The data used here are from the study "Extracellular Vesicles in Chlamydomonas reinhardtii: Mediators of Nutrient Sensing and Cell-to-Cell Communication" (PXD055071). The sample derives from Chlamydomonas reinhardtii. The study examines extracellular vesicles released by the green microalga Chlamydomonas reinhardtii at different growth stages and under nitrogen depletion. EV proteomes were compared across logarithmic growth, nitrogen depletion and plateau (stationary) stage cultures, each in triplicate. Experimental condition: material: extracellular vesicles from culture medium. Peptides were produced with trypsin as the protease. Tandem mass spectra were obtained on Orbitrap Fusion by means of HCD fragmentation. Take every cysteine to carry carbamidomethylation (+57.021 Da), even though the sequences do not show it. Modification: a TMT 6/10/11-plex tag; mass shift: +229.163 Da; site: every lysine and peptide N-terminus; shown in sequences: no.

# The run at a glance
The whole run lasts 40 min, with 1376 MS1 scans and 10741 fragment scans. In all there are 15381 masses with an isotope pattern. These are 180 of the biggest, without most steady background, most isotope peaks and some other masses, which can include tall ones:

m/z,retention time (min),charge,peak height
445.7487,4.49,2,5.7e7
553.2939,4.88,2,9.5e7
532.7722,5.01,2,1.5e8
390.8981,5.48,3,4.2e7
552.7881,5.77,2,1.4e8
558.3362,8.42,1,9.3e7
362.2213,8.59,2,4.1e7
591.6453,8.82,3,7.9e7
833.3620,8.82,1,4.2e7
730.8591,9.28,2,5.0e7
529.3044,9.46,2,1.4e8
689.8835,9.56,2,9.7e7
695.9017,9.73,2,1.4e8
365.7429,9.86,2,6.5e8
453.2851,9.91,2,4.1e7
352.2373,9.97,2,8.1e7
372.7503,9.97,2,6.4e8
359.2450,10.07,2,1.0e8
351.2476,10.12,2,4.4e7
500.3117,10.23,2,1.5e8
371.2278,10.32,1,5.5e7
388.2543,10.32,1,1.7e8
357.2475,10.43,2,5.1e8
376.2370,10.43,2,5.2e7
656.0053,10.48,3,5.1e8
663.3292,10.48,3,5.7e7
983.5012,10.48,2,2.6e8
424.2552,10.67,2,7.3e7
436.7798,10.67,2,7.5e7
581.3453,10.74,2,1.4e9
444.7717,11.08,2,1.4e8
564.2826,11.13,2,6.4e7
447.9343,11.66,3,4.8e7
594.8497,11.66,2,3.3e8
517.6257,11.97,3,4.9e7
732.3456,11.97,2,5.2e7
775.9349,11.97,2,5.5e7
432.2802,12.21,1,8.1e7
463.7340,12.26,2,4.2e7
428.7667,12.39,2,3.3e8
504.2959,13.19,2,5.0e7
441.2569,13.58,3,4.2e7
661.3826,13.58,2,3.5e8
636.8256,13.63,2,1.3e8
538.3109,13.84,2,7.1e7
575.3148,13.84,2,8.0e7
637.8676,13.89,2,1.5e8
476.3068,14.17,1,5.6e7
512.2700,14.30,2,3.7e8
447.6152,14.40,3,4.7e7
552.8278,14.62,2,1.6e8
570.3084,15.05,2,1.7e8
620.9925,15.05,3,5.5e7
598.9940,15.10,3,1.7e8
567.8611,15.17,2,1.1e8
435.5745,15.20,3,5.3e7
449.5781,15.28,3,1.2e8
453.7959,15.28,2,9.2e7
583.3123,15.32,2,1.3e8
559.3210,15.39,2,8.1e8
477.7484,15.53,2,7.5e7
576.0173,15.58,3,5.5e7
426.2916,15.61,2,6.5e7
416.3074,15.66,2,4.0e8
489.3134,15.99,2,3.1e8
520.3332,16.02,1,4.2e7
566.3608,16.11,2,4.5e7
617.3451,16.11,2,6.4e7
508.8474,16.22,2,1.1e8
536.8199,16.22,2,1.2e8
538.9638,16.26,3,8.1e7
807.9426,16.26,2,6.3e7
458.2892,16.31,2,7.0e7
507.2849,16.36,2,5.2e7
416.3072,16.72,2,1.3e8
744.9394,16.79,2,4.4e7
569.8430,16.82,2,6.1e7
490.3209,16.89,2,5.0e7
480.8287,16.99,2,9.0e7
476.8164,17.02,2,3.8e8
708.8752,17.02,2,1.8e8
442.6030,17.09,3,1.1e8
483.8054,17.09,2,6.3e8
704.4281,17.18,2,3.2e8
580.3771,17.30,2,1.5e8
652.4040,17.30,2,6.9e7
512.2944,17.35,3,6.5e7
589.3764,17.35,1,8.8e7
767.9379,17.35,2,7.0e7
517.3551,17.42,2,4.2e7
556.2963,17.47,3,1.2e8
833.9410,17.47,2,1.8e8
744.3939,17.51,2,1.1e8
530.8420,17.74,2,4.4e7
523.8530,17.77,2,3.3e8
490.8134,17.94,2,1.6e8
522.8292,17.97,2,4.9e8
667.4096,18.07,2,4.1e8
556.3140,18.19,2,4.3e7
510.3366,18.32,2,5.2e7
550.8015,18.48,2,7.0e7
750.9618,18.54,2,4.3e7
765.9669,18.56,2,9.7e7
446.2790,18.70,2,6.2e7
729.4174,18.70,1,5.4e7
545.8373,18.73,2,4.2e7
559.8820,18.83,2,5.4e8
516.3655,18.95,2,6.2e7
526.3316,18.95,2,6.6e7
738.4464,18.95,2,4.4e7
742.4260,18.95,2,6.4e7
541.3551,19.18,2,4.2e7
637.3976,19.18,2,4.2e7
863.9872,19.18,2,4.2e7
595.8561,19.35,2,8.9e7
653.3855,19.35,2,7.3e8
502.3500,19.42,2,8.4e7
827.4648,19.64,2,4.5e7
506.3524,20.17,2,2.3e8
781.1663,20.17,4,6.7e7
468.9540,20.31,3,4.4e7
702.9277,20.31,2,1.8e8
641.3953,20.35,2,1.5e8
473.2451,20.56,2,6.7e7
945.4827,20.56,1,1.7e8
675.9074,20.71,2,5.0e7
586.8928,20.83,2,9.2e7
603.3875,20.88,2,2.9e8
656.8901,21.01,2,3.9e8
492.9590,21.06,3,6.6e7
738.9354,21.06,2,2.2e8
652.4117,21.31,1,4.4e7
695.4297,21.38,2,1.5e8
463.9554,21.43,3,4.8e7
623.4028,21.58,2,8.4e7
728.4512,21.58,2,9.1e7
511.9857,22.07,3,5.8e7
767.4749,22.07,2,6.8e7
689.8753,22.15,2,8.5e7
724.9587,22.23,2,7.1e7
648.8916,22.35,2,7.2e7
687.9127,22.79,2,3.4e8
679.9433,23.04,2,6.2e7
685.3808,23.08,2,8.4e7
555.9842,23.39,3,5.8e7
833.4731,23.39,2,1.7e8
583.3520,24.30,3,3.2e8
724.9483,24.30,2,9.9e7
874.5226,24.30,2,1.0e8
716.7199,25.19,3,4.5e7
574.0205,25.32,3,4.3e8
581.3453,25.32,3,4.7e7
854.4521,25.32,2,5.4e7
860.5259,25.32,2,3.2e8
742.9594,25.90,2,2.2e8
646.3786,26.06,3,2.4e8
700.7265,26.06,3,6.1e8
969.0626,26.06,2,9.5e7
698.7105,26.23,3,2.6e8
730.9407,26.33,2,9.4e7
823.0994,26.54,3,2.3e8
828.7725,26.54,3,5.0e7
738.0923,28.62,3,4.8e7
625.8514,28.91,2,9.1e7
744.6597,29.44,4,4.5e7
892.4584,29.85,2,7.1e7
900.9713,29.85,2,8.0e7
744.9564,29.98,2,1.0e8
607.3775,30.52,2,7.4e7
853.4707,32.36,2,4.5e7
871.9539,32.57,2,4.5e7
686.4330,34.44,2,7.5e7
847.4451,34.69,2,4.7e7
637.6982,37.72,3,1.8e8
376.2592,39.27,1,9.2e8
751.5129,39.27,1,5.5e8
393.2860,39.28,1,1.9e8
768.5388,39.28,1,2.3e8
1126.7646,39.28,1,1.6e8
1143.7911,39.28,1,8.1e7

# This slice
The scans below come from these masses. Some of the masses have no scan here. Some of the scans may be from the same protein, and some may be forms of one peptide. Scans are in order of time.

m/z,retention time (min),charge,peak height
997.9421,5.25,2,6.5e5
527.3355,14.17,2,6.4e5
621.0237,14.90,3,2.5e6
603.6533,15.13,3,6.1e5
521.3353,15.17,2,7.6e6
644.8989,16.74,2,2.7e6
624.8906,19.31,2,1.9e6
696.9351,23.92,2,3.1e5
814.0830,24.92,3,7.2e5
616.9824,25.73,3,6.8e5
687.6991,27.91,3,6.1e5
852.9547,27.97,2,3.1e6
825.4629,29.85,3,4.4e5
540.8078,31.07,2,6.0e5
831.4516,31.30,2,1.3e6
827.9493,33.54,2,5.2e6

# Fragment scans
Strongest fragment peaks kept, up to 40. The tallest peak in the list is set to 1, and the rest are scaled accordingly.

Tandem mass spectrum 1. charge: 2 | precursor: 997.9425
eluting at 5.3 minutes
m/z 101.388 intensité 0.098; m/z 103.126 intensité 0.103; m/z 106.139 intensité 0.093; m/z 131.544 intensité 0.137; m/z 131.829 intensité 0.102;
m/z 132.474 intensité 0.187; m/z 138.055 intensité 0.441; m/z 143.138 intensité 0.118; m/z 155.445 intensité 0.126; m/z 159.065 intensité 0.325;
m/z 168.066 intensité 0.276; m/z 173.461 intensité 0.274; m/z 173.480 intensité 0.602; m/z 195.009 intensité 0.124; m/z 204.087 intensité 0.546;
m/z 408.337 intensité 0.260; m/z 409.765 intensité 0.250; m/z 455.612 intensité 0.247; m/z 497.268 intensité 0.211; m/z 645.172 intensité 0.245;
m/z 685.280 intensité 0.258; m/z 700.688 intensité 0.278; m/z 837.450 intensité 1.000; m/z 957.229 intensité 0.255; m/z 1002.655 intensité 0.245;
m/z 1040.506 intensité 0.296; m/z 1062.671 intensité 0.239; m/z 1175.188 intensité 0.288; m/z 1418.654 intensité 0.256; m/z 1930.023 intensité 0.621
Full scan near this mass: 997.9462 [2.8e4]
Matched peaks: no ion series assigned
Suggested sequence: no peptide assigned

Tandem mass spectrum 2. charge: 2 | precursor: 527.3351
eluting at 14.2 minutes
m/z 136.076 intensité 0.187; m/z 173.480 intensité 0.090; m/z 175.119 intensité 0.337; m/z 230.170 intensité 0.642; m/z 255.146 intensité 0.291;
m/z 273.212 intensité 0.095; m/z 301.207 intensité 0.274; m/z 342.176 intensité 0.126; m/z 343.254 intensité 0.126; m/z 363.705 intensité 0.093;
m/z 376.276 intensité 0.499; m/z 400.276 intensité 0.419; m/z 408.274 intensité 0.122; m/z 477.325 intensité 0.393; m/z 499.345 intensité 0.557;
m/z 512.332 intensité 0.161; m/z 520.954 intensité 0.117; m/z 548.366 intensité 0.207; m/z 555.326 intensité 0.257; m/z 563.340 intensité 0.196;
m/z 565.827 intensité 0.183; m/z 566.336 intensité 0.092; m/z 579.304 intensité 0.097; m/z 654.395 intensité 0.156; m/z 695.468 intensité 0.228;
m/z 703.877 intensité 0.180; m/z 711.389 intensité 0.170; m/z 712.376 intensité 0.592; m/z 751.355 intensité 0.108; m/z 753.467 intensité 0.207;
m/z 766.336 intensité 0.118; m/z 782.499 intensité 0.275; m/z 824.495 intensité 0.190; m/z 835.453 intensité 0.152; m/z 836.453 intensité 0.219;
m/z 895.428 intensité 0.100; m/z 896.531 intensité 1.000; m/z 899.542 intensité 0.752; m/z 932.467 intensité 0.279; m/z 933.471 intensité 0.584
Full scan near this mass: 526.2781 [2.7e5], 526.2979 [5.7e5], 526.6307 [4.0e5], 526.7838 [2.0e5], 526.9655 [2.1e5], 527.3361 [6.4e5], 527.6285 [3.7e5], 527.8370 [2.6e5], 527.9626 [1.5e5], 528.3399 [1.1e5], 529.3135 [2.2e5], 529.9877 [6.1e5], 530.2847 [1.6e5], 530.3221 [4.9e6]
Matched peaks:
175.119,y1 +R
555.326,y5
654.395,y6 +V
753.467,y7 +V
301.207,b1 +A
400.276,b2 +V
499.345,b3 +V
695.468,b5 +PV
782.499,b6 +S
255.146,y2-17
342.176,y3-17
273.212,a1
230.170,cleaved tag
Suggested sequence: AVVPVSPR
Confidence: 0.95
Alternatives: none

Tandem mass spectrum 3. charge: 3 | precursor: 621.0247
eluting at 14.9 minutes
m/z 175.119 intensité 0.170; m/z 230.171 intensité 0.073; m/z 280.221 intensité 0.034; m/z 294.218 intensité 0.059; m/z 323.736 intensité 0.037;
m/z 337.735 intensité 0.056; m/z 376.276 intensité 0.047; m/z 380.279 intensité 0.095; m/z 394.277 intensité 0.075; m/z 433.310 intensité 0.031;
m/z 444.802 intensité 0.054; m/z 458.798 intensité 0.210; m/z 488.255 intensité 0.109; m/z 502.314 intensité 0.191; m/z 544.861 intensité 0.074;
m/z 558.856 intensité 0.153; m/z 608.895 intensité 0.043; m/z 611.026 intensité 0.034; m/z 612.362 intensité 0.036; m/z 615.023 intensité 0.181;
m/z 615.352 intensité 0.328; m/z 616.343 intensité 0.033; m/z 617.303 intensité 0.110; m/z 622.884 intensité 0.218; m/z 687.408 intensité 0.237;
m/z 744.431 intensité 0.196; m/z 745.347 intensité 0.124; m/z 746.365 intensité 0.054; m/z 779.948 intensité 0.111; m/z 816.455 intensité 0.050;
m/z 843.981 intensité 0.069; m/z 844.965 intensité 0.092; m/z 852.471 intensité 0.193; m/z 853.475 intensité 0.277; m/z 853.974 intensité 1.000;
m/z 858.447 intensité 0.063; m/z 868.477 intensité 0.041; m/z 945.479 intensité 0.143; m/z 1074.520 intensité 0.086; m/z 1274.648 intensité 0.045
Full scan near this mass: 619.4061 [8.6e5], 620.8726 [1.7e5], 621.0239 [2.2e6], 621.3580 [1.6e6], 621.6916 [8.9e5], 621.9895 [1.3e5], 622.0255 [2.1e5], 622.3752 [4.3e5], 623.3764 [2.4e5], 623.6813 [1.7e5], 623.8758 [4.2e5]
Matched peaks:
175.119,y1 +R
488.255,y4 +NAQ
617.303,y5 +E
858.447,y7 +LQ
945.479,y8 +S
1074.520,y9 +E
1274.648,y11 +SL
294.218,b1(2+) +K
337.735,b2(2+) +S
394.277,b3(2+) +L
458.798,b4(2+) +E
502.314,b5(2+) +S
558.856,b6(2+) +L
622.884,b7(2+) +Q
687.408,b8(2+) +E
744.431,b9(2+) +N
779.948,b10(2+) +A
843.981,b11(2+) +Q
615.023,prec-18(3+)
615.352,prec-17(3+)
230.171,cleaved tag
Suggested sequence: KSLESLQENAQR
Confidence: 0.99
Alternatives: none

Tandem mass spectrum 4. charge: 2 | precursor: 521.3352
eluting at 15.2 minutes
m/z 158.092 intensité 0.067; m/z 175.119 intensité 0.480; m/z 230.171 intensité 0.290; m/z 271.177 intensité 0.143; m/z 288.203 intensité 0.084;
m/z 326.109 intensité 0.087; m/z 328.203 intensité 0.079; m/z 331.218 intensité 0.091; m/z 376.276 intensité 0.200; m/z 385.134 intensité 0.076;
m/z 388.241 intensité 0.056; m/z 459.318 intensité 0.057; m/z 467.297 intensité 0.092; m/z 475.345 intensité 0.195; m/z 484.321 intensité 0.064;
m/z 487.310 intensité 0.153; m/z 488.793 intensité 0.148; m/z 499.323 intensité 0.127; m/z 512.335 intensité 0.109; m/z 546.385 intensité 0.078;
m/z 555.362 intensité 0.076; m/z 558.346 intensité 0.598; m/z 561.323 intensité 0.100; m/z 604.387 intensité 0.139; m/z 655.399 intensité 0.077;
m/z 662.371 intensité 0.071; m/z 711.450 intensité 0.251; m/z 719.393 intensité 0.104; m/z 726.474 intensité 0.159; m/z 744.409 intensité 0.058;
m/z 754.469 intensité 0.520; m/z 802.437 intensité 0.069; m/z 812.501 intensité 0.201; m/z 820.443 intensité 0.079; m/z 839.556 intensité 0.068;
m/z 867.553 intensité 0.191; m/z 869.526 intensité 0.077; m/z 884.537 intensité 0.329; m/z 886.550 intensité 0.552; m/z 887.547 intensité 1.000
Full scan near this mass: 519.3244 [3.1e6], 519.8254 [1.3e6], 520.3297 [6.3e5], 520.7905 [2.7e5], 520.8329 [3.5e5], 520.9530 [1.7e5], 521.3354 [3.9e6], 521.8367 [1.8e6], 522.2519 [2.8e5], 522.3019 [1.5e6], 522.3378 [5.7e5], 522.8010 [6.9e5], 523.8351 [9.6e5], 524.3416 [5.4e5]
Matched peaks:
175.119,y1 +R
288.203,y2 +L
484.321,y4 +PV
555.362,y5 +A
711.450,y7 +GV
331.218,b1 +T
388.241,b2 +G
487.310,b3 +V
558.346,b4 +A
655.399,b5 +P
754.469,b6 +V
867.553,b7 +L
158.092,y1-17
271.177,y2-17
467.297,y4-17
459.318,a3
726.474,a6
839.556,a7
512.335,prec-18(2+)
230.171,cleaved tag
Suggested sequence: TGVAPVLR
Confidence: 0.99
Alternatives: none

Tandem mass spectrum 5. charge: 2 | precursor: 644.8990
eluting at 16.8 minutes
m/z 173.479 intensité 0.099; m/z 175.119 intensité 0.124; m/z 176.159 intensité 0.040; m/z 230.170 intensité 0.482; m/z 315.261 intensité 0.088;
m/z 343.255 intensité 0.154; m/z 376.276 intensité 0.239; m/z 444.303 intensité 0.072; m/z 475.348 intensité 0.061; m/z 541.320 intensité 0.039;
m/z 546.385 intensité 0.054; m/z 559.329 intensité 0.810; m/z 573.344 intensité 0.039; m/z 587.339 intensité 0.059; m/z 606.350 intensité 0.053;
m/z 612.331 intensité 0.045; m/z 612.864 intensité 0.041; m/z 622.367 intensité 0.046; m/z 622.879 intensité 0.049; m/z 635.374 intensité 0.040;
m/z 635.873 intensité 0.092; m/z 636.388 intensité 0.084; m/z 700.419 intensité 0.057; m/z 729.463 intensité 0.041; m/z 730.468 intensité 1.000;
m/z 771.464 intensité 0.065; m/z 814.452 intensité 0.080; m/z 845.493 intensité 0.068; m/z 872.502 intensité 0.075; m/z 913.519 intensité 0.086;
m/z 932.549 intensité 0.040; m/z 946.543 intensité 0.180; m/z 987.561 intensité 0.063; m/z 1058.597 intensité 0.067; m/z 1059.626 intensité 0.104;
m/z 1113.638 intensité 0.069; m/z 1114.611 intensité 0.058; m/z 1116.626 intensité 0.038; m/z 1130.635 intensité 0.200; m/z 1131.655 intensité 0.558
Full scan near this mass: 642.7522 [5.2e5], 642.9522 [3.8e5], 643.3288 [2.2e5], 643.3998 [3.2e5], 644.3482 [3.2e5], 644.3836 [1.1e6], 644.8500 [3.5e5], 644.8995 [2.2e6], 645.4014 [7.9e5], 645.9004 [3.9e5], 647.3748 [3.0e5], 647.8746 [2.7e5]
Matched peaks:
376.276,y1 +K
475.348,y2 +V
546.385,y3 +A
730.468,y5 +PS
845.493,y6 +D
946.543,y7 +T
343.255,b1 +L
444.303,b2 +T
559.329,b3 +D
814.452,b6 +PSA
913.519,b7 +V
541.320,b3-18
315.261,a1
636.388,prec-17(2+)
230.170,cleaved tag
Suggested sequence: LTDPSAVK
Confidence: 0.99
Alternatives: none

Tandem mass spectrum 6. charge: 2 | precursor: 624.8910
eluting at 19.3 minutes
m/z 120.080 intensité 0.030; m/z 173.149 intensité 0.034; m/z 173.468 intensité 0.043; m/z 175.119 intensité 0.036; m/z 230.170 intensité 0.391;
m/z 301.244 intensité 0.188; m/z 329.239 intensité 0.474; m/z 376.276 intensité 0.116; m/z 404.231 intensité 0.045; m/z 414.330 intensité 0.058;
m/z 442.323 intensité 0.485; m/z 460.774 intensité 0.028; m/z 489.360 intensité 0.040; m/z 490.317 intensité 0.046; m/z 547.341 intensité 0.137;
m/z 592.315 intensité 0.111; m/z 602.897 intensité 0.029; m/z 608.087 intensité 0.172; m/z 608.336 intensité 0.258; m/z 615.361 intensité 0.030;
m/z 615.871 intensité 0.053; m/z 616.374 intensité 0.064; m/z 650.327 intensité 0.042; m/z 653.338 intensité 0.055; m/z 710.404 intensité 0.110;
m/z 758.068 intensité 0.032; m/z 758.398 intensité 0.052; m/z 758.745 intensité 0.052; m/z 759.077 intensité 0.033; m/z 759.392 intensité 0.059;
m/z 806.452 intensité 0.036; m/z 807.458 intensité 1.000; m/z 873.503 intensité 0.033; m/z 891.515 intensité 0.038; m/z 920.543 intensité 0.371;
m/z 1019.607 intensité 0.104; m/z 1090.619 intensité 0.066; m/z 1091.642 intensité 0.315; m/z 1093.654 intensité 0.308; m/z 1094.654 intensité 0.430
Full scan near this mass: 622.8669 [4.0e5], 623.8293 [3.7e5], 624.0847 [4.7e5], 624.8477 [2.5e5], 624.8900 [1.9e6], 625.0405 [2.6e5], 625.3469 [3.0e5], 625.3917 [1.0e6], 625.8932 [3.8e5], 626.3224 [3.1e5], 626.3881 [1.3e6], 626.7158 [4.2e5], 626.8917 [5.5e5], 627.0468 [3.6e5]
Matched peaks:
376.276,y1 +K
490.317,y2 +N
547.341,y3 +G
710.404,y4 +Y
807.458,y5 +P
404.231,y5(2+)
920.543,y6 +L
460.774,y6(2+)
329.239,b1 +V
442.323,b2 +L
873.503,b6
301.244,a1
414.330,a2
616.374,prec-17(2+)
230.170,cleaved tag
Suggested sequence: VLPYGNK
Confidence: 0.99
Alternatives: none

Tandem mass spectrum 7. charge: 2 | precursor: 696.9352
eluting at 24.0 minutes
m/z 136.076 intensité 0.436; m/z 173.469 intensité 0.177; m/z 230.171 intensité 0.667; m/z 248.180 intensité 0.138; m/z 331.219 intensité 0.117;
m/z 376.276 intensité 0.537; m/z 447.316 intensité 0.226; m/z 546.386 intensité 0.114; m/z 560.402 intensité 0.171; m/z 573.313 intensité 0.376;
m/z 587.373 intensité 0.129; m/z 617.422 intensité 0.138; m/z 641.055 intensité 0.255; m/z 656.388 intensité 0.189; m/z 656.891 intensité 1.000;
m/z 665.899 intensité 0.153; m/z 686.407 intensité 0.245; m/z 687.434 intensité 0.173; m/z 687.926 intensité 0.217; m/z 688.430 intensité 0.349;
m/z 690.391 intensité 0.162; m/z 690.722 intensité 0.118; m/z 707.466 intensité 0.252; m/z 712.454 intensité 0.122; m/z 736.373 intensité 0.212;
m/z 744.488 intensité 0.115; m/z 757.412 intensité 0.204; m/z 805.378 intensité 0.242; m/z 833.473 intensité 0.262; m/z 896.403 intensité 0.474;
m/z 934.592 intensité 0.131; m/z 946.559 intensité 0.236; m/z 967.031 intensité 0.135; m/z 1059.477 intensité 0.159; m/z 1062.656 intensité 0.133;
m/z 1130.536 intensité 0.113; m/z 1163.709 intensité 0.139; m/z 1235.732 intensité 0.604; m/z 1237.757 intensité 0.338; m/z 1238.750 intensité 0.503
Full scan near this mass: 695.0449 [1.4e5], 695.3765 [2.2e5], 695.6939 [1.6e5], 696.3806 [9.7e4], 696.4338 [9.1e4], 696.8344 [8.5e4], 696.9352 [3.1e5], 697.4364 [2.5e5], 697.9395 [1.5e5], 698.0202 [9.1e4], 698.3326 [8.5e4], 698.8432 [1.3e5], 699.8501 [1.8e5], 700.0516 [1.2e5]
Matched peaks:
376.276,y1 +K
447.316,y2 +A
560.402,y3 +I
707.466,y4 +F
934.592,y6 +NI
1062.656,y7 +Q
331.219,b1 +T
573.313,b3 +QN
686.407,b4 +I
833.473,b5 +F
946.559,b6 +I
687.926,prec-18(2+)
688.430,prec-17(2+)
230.171,cleaved tag
Suggested sequence: TQNIFIAK
Confidence: 0.99
Alternatives: none

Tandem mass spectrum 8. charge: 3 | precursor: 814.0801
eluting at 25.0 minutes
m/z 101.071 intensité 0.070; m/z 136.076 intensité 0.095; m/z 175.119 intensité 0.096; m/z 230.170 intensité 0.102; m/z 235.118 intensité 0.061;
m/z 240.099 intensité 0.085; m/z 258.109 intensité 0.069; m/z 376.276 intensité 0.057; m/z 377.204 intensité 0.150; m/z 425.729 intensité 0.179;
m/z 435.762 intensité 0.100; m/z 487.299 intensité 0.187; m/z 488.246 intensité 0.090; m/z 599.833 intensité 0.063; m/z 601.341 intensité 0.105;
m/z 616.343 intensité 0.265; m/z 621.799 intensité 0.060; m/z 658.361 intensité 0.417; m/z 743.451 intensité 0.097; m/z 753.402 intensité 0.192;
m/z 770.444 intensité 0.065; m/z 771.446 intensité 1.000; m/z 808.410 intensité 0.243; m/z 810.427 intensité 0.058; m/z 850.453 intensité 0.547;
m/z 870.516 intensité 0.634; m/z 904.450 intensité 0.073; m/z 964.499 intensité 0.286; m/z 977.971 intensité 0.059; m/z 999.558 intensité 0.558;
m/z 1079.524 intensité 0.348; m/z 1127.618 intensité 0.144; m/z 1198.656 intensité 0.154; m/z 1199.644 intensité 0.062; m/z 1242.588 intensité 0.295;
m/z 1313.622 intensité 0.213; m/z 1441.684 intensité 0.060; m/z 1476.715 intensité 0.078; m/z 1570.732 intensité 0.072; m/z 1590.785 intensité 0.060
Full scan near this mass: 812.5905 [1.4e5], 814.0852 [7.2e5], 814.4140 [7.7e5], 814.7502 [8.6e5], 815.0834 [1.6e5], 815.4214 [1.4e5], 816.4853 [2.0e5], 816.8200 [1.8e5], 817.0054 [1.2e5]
Matched peaks:
175.119,y1 +R
487.299,y4 +ALQ
616.343,y5 +E
753.402,y6 +H
377.204,y6(2+)
850.453,y7 +P
425.729,y7(2+)
964.499,y8 +N
1079.524,y9 +D
1242.588,y10 +Y
621.799,y10(2+)
1313.622,y11 +A
1441.684,y12 +Q
1570.732,y13 +E
601.341,b3 +EEL
658.361,b4 +G
771.446,b5 +L
870.516,b6 +V
999.558,b7 +E
1127.618,b8 +Q
1198.656,b9 +A
1590.785,b12 +YDN
743.451,a5
808.410,prec-17(3+)
235.118,PH internal
240.099,EQ-18 internal
258.109,EQ internal
101.071,immonium Q
136.076,immonium Y
230.170,cleaved tag
Suggested sequence: EELGLVEQAYDNPHEALQR
Confidence: 0.99
Alternatives: none

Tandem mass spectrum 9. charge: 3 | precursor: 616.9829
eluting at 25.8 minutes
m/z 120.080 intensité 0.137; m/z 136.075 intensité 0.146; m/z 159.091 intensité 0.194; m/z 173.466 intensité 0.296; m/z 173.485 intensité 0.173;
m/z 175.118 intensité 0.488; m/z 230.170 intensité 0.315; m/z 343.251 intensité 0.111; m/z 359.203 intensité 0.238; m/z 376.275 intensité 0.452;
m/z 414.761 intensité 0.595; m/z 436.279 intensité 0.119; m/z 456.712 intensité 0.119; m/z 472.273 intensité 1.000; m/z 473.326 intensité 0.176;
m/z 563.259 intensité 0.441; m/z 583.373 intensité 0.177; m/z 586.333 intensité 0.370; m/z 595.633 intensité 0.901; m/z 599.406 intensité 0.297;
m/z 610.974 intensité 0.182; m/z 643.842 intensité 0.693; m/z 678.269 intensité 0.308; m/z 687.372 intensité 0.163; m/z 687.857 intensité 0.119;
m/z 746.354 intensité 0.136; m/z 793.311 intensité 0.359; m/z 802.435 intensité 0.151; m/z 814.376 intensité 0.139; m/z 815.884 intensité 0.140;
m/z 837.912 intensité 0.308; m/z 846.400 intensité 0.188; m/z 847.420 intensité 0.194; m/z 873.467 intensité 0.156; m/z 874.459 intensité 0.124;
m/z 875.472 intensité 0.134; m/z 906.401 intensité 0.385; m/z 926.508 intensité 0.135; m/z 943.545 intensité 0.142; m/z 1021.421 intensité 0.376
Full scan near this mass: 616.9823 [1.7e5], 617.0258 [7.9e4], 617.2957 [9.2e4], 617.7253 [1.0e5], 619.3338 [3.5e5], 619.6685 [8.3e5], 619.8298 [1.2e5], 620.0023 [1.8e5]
Matched peaks:
175.118,y1 +R
563.259,y4 +SWD
793.311,y6 +DD
906.401,y7 +L
1021.421,y8 +D
414.761,b5(2+)
943.545,b6 +D
472.273,b6(2+)
586.333,b8(2+) +LD
643.842,b9(2+) +D
687.372,b10(2+) +S
837.912,b12(2+) +WD
583.373,b3-17
926.508,b6-17
610.974,prec-18(3+)
159.091,immonium W
230.170,cleaved tag
Suggested sequence: RLTLDDLDDSWDR
Confidence: 0.99
Alternatives: none

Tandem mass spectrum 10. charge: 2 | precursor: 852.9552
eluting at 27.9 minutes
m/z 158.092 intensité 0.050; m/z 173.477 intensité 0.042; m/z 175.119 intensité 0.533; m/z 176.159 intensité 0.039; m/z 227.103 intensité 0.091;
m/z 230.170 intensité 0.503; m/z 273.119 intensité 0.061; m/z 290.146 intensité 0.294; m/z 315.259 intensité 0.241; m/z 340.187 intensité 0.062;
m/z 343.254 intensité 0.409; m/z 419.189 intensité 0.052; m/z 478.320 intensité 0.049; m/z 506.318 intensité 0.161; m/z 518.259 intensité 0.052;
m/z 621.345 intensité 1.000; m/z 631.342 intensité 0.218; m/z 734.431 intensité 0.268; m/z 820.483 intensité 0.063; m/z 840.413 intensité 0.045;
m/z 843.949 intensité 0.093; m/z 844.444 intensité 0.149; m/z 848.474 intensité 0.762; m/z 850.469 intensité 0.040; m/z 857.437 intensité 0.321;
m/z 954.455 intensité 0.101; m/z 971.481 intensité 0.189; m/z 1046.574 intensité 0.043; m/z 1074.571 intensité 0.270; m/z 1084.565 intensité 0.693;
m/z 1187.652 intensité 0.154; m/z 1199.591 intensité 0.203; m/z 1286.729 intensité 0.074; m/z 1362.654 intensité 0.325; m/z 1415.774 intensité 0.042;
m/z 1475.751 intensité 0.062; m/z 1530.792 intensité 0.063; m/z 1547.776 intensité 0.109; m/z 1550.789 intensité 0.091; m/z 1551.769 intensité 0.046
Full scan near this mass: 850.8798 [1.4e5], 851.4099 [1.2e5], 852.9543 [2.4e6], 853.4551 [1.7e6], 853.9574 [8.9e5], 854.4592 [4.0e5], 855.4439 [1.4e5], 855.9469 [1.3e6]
Matched peaks:
175.119,y1 +R
290.146,y2 +D
419.189,y3 +E
518.259,y4 +V
631.342,y5 +L
857.437,y7 +PE
971.481,y8 +N
1084.565,y9 +I
1199.591,y10 +D
1362.654,y11 +Y
343.254,b1 +L
506.318,b2 +Y
621.345,b3 +D
734.431,b4 +I
848.474,b5 +N
1074.571,b7 +PE
1187.652,b8 +L
1286.729,b9 +V
1415.774,b10 +E
1530.792,b11 +D
158.092,y1-17
273.119,y2-17
840.413,y7-17
954.455,y8-17
315.259,a1
478.320,a2
820.483,a5
1046.574,a7
843.949,prec-18(2+)
844.444,prec-17(2+)
227.103,PE internal
340.187,PEL internal
230.170,cleaved tag
Suggested sequence: LYDINPELVEDR
Confidence: 0.99
Alternatives: none

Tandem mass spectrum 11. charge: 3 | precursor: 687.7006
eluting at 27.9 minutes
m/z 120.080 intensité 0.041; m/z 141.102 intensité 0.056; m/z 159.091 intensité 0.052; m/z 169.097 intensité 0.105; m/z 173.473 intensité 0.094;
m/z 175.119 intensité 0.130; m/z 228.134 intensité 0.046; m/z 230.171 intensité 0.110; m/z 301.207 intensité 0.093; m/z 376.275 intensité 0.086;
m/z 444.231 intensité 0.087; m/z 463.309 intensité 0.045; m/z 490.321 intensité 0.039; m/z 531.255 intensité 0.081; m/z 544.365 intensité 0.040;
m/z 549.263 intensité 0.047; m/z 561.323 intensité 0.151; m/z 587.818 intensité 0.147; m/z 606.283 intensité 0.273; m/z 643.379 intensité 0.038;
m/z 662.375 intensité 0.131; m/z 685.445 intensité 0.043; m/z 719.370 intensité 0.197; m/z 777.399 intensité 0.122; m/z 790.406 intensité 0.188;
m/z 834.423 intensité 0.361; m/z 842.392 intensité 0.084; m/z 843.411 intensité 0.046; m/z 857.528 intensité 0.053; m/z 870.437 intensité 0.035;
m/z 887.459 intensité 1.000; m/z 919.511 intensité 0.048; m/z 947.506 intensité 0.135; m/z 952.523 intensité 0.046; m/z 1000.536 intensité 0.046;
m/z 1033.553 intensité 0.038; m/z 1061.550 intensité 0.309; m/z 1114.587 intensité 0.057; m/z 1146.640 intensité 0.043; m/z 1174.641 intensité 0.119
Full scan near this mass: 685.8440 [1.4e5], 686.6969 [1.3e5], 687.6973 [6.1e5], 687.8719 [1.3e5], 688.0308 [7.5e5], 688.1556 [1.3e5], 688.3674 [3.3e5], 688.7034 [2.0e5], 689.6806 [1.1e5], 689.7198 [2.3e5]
Matched peaks:
175.119,y1 +R
549.263,y5
606.283,y6 +G
719.370,y7 +I
790.406,y8 +A
887.459,y9 +P
444.231,y9(2+)
1000.536,y10 +L
1114.587,y11 +N
301.207,b1 +A
561.323,b3 +PY
662.375,b4 +T
777.399,b5 +N[+0.9840]
834.423,b6 +G
947.506,b7 +L
1061.550,b8 +N
1174.641,b9 +L
531.255,y5-18
870.437,y9-17
919.511,a7
1033.553,a8
1146.640,a9
141.102,PA-28 internal
169.097,PA internal
228.134,LN internal
230.171,cleaved tag
Suggested sequence: APYTN[+0.9840]GLNLPAIGSATDR
Confidence: 0.99
Alternatives: none

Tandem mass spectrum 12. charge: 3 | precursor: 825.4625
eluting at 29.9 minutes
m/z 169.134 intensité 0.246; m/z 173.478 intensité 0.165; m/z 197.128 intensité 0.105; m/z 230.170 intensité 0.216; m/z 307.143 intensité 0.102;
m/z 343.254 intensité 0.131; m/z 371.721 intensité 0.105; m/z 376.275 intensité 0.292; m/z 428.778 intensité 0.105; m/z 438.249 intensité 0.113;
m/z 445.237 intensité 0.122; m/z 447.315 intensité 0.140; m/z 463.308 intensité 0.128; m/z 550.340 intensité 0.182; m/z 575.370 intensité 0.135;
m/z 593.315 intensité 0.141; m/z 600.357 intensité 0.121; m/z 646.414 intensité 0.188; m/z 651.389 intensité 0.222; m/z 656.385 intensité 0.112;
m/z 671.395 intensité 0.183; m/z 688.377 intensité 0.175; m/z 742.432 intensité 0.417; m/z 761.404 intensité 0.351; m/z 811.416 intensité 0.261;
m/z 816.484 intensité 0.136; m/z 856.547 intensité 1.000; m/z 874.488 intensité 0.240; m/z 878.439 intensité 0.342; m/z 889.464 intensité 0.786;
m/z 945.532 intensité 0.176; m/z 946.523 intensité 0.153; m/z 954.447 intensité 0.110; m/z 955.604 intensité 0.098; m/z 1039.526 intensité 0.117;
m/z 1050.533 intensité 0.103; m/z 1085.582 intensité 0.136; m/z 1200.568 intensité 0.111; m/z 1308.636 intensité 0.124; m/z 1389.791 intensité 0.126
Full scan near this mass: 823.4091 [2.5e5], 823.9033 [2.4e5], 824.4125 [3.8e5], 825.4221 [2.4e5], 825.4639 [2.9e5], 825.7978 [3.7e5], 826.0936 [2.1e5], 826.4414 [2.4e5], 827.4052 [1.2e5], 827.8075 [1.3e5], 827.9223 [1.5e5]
Matched peaks:
376.275,y1 +K
447.315,y2 +A
575.370,y3 +Q
646.414,y4 +A
856.547,y6 +PL
428.778,y6(2+)
955.604,y7 +V
1389.791,y11
600.357,b4
671.395,b5 +A
742.432,b6 +A
889.464,b7 +M[+15.9949]
1085.582,b9 +PV
169.134,PV-28 internal
197.128,PV internal
230.170,cleaved tag
Suggested sequence: EAVAAAM[+15.9949]PVFGTEVPLAQAK
Confidence: 0.99
Alternatives: none

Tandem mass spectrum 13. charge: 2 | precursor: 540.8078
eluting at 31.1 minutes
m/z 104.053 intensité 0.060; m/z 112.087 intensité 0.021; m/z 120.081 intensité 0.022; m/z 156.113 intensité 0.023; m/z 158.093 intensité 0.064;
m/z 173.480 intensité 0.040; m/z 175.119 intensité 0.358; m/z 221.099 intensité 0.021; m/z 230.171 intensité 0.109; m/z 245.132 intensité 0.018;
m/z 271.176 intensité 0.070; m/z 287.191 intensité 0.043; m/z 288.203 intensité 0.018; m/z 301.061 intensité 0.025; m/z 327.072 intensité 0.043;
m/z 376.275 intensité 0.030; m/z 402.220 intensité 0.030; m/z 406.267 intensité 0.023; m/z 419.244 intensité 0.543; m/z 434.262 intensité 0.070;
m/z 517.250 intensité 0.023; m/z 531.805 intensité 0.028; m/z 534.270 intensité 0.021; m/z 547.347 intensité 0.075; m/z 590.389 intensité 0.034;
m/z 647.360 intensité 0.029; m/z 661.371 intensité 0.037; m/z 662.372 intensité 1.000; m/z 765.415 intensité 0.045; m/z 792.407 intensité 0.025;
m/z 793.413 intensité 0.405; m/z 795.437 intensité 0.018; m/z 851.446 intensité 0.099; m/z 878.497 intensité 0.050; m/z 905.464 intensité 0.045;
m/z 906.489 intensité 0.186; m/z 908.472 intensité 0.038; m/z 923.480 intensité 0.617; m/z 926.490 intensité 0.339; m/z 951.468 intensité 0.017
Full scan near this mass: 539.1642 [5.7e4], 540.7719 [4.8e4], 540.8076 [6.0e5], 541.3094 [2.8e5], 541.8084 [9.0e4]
Matched peaks:
175.119,y1 +R
288.203,y2 +L
419.244,y3 +M
534.270,y4 +D
647.360,y5 +L
287.191,b1 +G
434.262,b2 +F
547.347,b3 +L
662.372,b4 +D
793.413,b5 +M
906.489,b6 +L
158.093,y1-17
271.176,y2-17
402.220,y3-17
517.250,y4-17
406.267,a2
765.415,a5
878.497,a6
531.805,prec-18(2+)
245.132,ML internal
104.053,immonium M
112.087,immonium R-17
120.081,immonium F
230.171,cleaved tag
Suggested sequence: GFLDMLR
Confidence: 0.99
Alternatives: none

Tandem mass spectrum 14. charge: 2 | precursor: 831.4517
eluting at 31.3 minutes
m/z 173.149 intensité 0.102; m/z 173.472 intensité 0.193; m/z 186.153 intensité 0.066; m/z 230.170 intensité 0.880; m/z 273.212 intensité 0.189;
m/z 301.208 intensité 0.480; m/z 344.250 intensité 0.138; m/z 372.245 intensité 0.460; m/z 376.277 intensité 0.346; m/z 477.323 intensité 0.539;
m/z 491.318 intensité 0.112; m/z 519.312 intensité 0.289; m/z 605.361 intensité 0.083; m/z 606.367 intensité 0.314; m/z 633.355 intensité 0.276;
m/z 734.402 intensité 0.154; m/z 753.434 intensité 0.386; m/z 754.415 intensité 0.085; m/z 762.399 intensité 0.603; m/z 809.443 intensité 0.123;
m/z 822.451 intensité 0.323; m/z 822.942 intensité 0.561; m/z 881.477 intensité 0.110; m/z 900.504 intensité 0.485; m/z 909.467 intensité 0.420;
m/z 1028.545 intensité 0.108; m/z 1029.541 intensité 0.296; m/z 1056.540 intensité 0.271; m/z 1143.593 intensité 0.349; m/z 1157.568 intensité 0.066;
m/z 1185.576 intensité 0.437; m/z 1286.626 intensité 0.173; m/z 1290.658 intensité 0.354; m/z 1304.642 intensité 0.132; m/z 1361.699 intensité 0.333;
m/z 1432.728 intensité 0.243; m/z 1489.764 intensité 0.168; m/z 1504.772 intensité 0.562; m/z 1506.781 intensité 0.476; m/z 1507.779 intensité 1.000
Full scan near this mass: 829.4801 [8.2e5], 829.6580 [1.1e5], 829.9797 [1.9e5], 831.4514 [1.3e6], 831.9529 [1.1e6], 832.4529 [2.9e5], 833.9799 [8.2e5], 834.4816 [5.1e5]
Matched peaks:
376.277,y1 +K
477.323,y2 +T
606.367,y3 +E
753.434,y4 +F
900.504,y5 +F
1029.541,y6 +E
1143.593,y7 +N
1290.658,y8 +F
1361.699,y9 +A
301.208,b1 +A
372.245,b2 +A
519.312,b3 +F
633.355,b4 +N
762.399,b5 +E
909.467,b6 +F
1056.540,b7 +F
1185.576,b8 +E
1286.626,b9 +T
273.212,a1
344.250,a2
491.318,a3
605.361,a4
734.402,a5
881.477,a6
1028.545,a7
822.451,prec-18(2+)
822.942,prec-17(2+)
230.170,cleaved tag
Suggested sequence: AAFNEFFETK
Confidence: 0.99
Alternatives: none

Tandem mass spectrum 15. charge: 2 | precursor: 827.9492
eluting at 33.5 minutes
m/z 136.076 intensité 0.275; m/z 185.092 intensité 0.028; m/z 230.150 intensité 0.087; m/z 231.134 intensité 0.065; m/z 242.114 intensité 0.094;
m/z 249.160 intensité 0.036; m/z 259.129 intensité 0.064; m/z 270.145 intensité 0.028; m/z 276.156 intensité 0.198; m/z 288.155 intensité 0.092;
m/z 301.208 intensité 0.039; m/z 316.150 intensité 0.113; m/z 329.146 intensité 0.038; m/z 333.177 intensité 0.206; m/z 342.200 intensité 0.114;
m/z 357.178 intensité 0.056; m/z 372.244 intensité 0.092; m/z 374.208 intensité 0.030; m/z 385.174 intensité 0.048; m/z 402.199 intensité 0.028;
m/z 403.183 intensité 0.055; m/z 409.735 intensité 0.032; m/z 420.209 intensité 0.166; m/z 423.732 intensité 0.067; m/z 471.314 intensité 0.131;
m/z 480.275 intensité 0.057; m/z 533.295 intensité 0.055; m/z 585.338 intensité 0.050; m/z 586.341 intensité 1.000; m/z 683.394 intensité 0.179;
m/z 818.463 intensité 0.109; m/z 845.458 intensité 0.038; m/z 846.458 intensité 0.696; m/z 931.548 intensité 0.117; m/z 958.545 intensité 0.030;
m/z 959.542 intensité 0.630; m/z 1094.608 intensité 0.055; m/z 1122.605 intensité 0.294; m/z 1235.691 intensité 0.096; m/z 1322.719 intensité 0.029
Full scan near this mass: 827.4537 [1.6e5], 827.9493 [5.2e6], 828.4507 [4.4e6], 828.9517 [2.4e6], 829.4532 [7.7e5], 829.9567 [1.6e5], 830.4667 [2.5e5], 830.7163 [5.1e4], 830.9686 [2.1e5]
Matched peaks: no ion series assigned
Suggested sequence: unknown

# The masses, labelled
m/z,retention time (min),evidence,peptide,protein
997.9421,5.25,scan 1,no label,-
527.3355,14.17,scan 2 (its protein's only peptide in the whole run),AVVPVSPR,LysM domain-containing protein (A0A2K3CRE5) (rests on one peptide)
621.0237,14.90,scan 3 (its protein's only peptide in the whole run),KSLESLQENAQR,60S ribosomal protein L13 (A8IUV7) (rests on one peptide)
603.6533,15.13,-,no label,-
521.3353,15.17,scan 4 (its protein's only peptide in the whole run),TGVAPVLR,"Photosystem I reaction center subunit XI, chloroplastic (A8IL32) (rests on one peptide)"
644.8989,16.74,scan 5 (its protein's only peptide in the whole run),LTDPSAVK,Complex 1 LYR protein domain-containing protein (A8IZ28) (rests on one peptide)
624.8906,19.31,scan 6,VLPYGNK,Alanine--tRNA ligase (A0A2K3E3Y9)
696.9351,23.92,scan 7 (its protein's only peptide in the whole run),TQNIFIAK,non-specific serine/threonine protein kinase (Q6UPR1) (rests on one peptide)
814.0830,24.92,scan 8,EELGLVEQAYDNPHEALQR,MPN domain-containing protein (A0A2K3E5Q8)
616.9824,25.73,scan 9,RLTLDDLDDSWDR,MPN domain-containing protein (A0A2K3E5Q8)
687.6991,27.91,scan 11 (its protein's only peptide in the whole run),APYTN[+0.9840]GLNLPAIGSATDR,Dihydrolipoyl dehydrogenase (A0A2K3E5S1) (rests on one peptide)
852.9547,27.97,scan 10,LYDINPELVEDR,Beta-adaptin appendage C-terminal subdomain domain-containing protein (A0A2K3D8H2)
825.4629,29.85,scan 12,EAVAAAM[+15.9949]PVFGTEVPLAQAK,Alanine--tRNA ligase (A0A2K3E3Y9)
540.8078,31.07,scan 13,GFLDMLR,Beta-adaptin appendage C-terminal subdomain domain-containing protein (A0A2K3D8H2)
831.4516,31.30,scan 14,AAFNEFFETK,Alanine--tRNA ligase (A0A2K3E3Y9)
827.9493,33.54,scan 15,no label,-

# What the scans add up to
- Scans 6, 12 and 14: 3 peptides of Alanine--tRNA ligase (CHLRE_02g143200v5, A0A2K3E3Y9). These scans cover residues 229-238, 382-388 and 864-883 of its 1164 residues.
- Scans 8 and 9: 2 peptides of MPN domain-containing protein (CHLRE_01g016050v5, A0A2K3E5Q8). These scans cover residues 926-944 and 1466-1478 of its 2398 residues.
- Scans 10 and 13: 2 peptides of Beta-adaptin appendage C-terminal subdomain domain-containing protein (CHLRE_11g478156v5, A0A2K3D8H2). These scans cover residues 148-166 of its 859 residues.